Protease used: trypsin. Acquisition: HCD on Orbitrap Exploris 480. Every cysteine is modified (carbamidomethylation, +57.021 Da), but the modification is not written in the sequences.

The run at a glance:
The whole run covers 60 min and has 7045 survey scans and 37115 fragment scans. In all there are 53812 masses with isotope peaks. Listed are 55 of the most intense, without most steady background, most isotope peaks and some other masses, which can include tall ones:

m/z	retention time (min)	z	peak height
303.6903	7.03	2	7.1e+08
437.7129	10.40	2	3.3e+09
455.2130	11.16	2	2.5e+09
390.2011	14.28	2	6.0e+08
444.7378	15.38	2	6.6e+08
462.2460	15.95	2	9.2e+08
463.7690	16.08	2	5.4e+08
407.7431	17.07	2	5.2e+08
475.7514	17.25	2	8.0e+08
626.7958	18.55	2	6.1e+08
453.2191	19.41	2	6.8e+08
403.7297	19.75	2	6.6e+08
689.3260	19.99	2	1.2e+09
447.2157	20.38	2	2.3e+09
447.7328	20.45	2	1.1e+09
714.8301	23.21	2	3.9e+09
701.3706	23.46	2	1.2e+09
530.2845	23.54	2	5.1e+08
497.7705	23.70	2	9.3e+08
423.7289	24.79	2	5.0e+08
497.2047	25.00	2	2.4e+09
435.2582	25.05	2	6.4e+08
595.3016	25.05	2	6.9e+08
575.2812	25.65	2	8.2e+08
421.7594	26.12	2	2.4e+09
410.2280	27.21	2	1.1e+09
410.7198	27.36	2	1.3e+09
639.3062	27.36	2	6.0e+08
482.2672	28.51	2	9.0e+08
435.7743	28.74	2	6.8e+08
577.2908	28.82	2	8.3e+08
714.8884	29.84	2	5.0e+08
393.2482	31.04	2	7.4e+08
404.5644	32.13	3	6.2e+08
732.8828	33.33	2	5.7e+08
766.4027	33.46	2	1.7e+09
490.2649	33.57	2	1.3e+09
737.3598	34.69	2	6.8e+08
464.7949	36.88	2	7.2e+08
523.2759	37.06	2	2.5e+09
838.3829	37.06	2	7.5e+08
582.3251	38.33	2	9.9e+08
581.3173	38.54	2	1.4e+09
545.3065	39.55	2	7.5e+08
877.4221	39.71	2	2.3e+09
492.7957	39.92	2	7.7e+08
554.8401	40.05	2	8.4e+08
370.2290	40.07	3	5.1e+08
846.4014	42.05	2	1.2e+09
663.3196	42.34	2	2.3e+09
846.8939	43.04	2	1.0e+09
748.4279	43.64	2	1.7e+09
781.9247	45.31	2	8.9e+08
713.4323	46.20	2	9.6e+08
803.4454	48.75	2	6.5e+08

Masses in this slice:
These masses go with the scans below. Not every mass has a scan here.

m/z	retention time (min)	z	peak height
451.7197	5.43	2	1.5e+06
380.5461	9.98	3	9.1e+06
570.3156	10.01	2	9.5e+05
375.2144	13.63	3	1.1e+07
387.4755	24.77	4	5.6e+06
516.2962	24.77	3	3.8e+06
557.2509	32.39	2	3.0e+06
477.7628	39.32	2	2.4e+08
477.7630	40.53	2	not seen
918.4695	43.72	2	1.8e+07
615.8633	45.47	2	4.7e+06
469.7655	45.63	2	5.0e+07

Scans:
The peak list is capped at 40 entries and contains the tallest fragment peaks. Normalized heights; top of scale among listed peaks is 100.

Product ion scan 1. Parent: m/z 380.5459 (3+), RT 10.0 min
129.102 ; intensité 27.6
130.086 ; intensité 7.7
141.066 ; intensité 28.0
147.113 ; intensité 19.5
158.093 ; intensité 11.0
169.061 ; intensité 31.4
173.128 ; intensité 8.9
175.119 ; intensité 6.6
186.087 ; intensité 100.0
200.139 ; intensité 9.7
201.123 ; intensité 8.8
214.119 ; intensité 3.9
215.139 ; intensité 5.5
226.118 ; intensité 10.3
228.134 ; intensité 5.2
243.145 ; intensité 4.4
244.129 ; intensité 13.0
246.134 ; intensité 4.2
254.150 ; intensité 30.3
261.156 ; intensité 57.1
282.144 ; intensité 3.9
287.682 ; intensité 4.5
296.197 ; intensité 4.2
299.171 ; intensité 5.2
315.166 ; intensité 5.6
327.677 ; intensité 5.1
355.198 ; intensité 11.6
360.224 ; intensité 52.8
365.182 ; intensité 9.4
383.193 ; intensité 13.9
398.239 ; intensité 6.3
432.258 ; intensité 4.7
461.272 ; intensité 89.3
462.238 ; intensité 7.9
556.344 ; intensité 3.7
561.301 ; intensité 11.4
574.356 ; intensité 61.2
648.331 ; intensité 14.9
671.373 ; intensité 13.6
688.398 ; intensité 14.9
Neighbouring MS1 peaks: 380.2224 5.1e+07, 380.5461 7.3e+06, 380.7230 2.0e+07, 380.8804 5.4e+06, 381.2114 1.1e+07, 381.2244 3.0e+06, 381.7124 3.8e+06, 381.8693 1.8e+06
Fragment ions:
129.102  y1-H2O
130.086  y1-NH3
147.113  y1
200.139  y2-H2O
201.123  y2-NH3
246.134  b4-NH3^2+
365.182  y3
398.239  y4-CH4SO
462.238  y4
561.301  y5
Suggested sequence: KLEHAVPM[+15.9949]AK
Estimated confidence: good, 90%
Competing matches: none
Probable co-eluting peptide: ANITVNK (2+, m/z 380.22): b2 186.087, y2 261.156, b3 299.171, y3 360.224, y4 461.272, y5 574.356, y6 688.398

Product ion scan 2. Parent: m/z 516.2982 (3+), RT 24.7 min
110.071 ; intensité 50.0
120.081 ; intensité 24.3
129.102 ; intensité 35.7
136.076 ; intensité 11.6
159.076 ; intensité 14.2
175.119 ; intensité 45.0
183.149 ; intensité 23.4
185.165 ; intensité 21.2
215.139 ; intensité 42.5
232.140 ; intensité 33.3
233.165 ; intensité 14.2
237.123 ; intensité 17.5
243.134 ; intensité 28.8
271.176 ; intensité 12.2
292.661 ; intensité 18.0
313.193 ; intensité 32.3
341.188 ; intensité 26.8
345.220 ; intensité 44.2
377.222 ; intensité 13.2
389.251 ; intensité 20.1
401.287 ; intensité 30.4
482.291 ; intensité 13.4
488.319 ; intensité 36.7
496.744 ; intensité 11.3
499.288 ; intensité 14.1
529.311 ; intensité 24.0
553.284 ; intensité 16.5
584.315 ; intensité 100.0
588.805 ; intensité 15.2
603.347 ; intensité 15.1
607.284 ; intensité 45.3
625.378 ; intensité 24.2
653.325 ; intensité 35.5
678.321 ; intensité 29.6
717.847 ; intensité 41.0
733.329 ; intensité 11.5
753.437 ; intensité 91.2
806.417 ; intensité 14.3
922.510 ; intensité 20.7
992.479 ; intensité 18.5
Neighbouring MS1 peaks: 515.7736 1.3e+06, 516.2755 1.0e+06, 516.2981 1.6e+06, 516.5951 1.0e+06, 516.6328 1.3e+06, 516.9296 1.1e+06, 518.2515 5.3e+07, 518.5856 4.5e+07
Fragment ions:
110.071  H immonium
175.119  y1
215.139  internal TL
271.176  y2-NH3
292.661  b5^2+
313.193  y5^2+
341.188  b6^2+
377.222  y7^2+
389.251  y3
482.291  y9^2+
488.319  y4
584.315  b5
625.378  y5
753.437  y7
922.510  b9
Suggested sequence: LREGQPIGAHVTLR
Estimated confidence: firm, 99%
Competing matches: none

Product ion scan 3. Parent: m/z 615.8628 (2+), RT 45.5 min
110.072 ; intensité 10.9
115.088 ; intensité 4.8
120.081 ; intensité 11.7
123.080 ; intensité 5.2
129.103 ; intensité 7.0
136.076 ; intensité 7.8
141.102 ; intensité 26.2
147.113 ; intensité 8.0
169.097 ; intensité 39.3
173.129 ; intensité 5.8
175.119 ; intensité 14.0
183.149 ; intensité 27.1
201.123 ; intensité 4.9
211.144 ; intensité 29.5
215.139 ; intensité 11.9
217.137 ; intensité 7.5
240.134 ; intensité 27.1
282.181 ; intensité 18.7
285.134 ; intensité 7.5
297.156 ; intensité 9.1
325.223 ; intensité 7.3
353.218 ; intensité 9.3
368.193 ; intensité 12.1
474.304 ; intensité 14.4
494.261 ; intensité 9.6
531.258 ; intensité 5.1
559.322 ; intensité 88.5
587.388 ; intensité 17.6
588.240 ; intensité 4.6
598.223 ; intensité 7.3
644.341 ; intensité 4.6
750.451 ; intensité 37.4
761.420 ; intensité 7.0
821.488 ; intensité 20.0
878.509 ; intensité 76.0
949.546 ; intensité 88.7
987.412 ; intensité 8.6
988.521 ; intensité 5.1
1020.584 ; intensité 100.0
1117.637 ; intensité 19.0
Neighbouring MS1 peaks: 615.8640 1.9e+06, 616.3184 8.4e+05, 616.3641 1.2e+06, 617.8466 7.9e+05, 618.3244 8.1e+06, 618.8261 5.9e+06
Fragment ions:
136.076  Y immonium
141.102  internal PA-CO
169.097  internal PA
173.129  internal LS-CO
175.119  y1
183.149  a2
201.123  internal LS
211.144  b2
240.134  internal PAA
282.181  b3
297.156  internal PAAG
325.223  a4
353.218  b4
368.193  internal PAAGA
474.304  y4
531.258  internal PAAGAY
559.322  y11^2+
587.388  y5
644.341  b7
750.451  y6
821.488  y7
878.509  y8
949.546  y9
1020.584  y10
1117.637  y11
Suggested sequence: LPAAGAYLSVLR
Estimated confidence: firm, 99%
Competing matches: none

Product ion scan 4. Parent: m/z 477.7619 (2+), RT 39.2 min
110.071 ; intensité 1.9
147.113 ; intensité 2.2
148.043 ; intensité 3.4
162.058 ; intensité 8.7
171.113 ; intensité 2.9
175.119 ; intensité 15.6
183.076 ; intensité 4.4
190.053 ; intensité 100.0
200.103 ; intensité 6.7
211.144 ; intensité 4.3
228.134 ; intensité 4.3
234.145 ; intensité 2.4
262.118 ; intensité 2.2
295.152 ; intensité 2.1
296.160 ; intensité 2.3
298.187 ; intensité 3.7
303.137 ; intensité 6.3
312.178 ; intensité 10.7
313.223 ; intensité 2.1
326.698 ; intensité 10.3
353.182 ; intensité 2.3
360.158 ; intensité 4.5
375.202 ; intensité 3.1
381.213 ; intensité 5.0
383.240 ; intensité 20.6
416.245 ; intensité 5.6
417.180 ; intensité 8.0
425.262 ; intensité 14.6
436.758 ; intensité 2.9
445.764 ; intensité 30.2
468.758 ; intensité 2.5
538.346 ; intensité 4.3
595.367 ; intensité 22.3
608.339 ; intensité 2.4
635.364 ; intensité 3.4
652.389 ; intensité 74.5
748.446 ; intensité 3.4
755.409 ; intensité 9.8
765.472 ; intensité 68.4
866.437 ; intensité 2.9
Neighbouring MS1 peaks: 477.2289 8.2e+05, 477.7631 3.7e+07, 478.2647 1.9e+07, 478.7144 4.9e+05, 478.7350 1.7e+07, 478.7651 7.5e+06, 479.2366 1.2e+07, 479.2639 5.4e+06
Fragment ions:
110.071  H immonium
162.058  a1
175.119  y1
190.053  b1
228.134  internal IN
303.137  b2
326.698  y5^2+
353.182  b3-CH4SO
383.240  y6^2+
417.180  b3
445.764  p-CH4SO^2+
468.758  p-H2O^2+
538.346  y4
635.364  y5-NH3
652.389  y5
748.446  y6-NH3
765.472  y6
Suggested sequence: [+42.0106]-M[+15.9949]INHILR
Estimated confidence: fair, 80%
Competing matches: [+42.0106]-M[+15.9949]INIHLR - speculative, 10%
Two adjacent residues could be the other way round.

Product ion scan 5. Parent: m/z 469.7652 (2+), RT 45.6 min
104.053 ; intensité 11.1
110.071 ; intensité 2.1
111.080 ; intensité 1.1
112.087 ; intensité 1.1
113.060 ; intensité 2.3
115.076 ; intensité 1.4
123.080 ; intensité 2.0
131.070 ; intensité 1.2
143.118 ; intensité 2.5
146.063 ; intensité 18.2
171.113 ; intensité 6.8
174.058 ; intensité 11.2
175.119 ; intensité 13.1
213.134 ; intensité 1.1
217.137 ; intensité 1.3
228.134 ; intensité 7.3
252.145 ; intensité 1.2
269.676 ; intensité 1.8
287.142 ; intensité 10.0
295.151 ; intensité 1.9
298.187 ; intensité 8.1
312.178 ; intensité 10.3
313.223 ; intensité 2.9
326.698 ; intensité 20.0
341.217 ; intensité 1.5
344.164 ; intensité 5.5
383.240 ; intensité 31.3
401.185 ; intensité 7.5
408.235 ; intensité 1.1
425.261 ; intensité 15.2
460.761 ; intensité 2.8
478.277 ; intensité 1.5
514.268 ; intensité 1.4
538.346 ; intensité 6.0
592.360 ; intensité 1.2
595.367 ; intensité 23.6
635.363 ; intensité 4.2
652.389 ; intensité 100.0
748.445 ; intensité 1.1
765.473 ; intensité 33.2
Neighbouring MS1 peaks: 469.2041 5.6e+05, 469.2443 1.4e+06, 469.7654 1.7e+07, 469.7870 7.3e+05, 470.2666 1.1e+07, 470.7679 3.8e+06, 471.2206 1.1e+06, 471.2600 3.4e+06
Fragment ions:
104.053  M immonium
110.071  H immonium
112.087  R-NH3 immonium
146.063  a1
174.058  b1
175.119  y1
228.134  internal IN
269.676  y4^2+
287.142  b2
326.698  y5^2+
341.217  internal INI
383.240  y6^2+
401.185  b3
408.235  y3-NH3
425.261  y3
460.761  p-H2O^2+
478.277  internal INIH
514.268  b4
538.346  y4
635.363  y5-NH3
652.389  y5
748.445  y6-NH3
765.473  y6
Suggested sequence: [+42.0106]-MINIHLR
Estimated confidence: fair, 65%
Competing matches: [+42.0106]-MINHILR - speculative, 10%; other - speculative, 25%
Two adjacent residues could be the other way round.

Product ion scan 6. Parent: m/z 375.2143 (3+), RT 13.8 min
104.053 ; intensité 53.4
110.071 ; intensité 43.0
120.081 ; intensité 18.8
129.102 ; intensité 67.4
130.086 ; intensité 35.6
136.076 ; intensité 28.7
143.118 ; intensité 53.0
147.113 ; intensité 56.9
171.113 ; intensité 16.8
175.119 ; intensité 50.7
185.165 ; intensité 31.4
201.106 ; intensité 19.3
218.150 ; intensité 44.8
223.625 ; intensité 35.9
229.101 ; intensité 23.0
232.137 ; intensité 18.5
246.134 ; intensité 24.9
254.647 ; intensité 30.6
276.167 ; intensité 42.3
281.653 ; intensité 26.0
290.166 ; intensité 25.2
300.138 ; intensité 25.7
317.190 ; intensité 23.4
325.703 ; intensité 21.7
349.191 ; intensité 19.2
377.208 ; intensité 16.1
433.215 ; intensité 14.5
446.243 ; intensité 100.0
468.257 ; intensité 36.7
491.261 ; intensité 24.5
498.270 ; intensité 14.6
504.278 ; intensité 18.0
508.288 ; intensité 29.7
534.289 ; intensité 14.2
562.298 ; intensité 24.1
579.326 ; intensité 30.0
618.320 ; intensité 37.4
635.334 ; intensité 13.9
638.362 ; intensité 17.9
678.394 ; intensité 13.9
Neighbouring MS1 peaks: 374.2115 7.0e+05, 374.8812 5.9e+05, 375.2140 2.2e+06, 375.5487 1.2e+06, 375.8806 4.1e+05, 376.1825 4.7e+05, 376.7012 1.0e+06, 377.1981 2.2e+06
Against scan 1, this peptide measures about 15.99 Da lighter. The peaks in common include scan 1's y1. Shifted by that mass: that scan's y3 to 349.191, y4 to 446.243.
Fragment ions:
104.053  M immonium
110.071  H immonium
129.102  y1-H2O
130.086  y1-NH3
143.118  internal AV-CO
147.113  y1
171.113  internal AV
201.106  internal PM-CO
218.150  y2
223.625  y4^2+
229.101  internal PM
246.134  b4-NH3^2+
254.647  b4^2+
281.653  b5-NH3^2+
290.166  b5^2+
300.138  internal PMA
349.191  y3
377.208  y7^2+
433.215  y8-NH3^2+
446.243  y4
491.261  b4-NH3
498.270  y9^2+
508.288  b4
562.298  b5-NH3
579.326  b5
678.394  b6
Suggested sequence: KLEHAVPMAK
Estimated confidence: firm, 99%
Competing matches: none

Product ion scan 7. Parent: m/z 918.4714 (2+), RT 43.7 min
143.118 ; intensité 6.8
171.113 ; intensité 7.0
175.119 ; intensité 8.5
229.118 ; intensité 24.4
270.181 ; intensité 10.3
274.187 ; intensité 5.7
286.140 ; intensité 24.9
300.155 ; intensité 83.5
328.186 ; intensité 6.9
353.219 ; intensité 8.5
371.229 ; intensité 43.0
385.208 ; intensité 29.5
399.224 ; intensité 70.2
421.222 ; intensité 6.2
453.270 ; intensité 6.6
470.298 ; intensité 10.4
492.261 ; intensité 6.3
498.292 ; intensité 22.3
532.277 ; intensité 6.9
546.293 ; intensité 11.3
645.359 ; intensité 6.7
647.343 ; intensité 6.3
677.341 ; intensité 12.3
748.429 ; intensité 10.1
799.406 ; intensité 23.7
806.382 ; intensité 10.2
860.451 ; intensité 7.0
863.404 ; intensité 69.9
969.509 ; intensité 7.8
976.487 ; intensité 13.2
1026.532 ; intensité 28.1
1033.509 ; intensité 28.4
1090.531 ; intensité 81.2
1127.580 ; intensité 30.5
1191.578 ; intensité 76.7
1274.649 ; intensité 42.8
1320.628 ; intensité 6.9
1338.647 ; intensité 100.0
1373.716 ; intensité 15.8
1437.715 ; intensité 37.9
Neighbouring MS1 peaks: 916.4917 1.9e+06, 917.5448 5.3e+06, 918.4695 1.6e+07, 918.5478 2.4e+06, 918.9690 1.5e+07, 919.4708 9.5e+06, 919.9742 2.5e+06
Fragment ions:
143.118  internal AV-CO
171.113  internal AV
175.119  y1
229.118  b2
270.181  internal AVV
274.187  y2
286.140  internal DAV
300.155  b3
371.229  a4
385.208  internal DAVV
399.224  b4
421.222  y3
470.298  a5
492.261  y4
498.292  b5
645.359  b6
677.341  y6
799.406  y8-CH4SO
806.382  y7
860.451  b9
863.404  y8
969.509  y10-CH4SO
976.487  y9
1026.532  y11-CH4SO
1033.509  y10
1090.531  y11
1127.580  y12-CH4SO
1191.578  y12
1274.649  y13-CH4SO
1320.628  y13-H2O
1338.647  y13
1373.716  y14-CH4SO
1437.715  y14
Suggested sequence: LDAVVFTGGIGENAAM[+15.9949]VR
Estimated confidence: firm, 99%
Competing matches: none

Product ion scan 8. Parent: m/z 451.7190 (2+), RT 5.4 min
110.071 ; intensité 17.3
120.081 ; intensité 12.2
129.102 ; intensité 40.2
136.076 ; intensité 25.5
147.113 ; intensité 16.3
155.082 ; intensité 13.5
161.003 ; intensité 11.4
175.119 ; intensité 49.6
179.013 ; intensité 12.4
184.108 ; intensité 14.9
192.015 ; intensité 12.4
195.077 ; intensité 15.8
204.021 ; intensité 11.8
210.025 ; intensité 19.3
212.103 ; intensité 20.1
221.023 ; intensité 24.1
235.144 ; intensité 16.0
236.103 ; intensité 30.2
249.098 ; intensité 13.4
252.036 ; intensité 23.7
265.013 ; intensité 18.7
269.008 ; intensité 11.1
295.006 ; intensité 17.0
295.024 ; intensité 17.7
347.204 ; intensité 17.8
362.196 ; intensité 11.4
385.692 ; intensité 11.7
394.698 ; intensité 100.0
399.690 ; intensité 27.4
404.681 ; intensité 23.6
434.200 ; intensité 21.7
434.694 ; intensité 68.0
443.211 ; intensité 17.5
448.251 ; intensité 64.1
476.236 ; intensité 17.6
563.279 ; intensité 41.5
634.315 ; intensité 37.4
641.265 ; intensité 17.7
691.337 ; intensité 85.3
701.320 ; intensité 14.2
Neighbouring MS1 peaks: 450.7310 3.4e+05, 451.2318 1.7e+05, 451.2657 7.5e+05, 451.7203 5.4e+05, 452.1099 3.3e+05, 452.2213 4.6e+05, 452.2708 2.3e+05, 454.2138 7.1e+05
Fragment ions:
155.082  internal PG
175.119  y1
184.108  a2
195.077  b2-NH3
212.103  b2
347.204  y3
385.692  y8-H2O^2+
394.698  y8^2+
443.211  p-NH3^2+
448.251  y4
563.279  y5
634.315  y6
691.337  y7
Suggested sequence: NPGADTATR
Estimated confidence: firm, 99%
Competing matches: none

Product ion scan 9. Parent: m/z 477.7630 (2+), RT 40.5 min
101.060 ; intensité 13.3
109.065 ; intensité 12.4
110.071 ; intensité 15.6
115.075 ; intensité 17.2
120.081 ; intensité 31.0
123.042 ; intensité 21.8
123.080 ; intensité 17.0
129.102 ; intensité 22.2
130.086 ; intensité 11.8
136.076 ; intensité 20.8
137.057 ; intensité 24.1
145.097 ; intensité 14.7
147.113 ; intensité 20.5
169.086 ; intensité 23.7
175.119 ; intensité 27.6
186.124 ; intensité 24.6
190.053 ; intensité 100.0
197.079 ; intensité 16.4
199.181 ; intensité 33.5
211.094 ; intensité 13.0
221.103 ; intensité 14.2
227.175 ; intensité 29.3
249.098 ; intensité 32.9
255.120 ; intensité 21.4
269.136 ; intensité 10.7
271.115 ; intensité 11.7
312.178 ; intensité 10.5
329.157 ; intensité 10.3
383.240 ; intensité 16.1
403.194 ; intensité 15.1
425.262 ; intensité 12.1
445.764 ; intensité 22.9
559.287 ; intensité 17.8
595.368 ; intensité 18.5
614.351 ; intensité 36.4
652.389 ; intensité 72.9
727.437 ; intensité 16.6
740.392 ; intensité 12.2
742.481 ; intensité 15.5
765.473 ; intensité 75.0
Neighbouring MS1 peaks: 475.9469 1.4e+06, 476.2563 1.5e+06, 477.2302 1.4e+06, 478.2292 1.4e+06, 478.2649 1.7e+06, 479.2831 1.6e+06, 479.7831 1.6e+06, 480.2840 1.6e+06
Fragment ions:
110.071  H immonium
175.119  y1
190.053  b1
383.240  y6^2+
445.764  p-CH4SO^2+
652.389  y5
765.473  y6
Suggested sequence: [+42.0106]-M[+15.9949]INHILR
Estimated confidence: good, 90%
Competing matches: none

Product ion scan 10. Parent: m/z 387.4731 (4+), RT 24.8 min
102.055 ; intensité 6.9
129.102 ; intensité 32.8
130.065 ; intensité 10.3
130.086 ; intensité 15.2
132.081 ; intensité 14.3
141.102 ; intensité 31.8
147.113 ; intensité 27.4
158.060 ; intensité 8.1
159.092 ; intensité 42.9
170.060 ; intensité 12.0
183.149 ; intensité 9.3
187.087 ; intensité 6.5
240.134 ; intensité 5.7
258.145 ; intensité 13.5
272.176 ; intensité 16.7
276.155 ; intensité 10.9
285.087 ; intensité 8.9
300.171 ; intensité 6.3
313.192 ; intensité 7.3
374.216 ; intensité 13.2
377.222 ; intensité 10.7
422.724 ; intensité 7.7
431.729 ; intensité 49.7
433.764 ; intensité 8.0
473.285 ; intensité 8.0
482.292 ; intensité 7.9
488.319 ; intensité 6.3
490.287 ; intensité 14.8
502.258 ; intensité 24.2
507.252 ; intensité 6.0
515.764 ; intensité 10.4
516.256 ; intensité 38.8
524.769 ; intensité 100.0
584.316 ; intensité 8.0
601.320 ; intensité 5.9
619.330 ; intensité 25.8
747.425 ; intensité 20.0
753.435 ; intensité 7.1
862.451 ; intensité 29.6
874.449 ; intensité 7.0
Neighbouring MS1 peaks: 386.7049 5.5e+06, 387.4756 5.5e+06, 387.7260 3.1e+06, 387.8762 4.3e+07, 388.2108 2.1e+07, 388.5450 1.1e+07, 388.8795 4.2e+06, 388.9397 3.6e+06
Same neutral mass as scan 2, in a different charge state and at about the same time. Shared peaks include scan 2's b5, y4, y5^2+, y7, y7^2+ and y9^2+.
Fragment ions:
102.055  E immonium
313.192  y5^2+
377.222  y7^2+
433.764  y8^2+
473.285  y9-H2O^2+
482.292  y9^2+
488.319  y4
584.316  b5
753.435  y7
Suggested sequence: LREGQPIGAHVTLR
Estimated confidence: good, 90%
Competing matches: none
Probable co-eluting peptide: LWDKETLEK (3+, m/z 387.88): y1 147.113, y2 276.155, b2 300.171, y4 490.287, y5 619.330, y6 747.425, y7 862.451

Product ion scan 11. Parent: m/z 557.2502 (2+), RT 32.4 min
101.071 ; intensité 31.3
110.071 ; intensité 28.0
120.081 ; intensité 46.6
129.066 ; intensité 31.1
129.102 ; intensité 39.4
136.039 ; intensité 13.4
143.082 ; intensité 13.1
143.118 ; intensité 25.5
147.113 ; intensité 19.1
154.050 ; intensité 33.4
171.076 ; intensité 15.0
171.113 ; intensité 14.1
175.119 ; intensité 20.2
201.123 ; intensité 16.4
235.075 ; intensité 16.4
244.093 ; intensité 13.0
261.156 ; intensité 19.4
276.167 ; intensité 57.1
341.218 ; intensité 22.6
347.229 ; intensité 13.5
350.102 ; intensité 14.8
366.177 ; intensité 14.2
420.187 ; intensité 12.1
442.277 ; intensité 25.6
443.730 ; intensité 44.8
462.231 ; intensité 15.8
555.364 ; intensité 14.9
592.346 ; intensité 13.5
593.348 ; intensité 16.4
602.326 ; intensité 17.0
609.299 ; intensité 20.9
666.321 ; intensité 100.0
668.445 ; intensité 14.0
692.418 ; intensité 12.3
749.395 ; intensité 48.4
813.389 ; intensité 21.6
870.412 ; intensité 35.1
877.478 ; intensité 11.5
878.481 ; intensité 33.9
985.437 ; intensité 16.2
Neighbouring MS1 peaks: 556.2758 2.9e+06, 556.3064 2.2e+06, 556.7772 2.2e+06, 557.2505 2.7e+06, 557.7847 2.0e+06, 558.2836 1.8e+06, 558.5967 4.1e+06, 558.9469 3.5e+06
Fragment ions:
101.071  a2
120.081  F immonium
129.066  b2
175.119  y1
244.093  b3
276.167  y2
462.231  y4
609.299  y5
666.321  y6
813.389  y7
870.412  y8
985.437  y9
Suggested sequence: GADGFGFADTR
Estimated confidence: firm, 99%
Competing matches: none

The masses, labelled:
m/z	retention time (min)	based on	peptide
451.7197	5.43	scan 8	NPGADTATR
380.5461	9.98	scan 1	KLEHAVPM[+15.9949]AK
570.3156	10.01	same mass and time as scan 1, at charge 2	KLEHAVPM[+15.9949]AK
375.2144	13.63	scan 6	KLEHAVPMAK
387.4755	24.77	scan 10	LREGQPIGAHVTLR
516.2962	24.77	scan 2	LREGQPIGAHVTLR
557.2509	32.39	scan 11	GADGFGFADTR
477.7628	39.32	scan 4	[+42.0106]-M[+15.9949]INHILR (uncertain)
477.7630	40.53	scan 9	[+42.0106]-M[+15.9949]INHILR
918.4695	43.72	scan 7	LDAVVFTGGIGENAAM[+15.9949]VR
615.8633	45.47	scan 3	LPAAGAYLSVLR
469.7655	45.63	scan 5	[+42.0106]-MINIHLR (uncertain)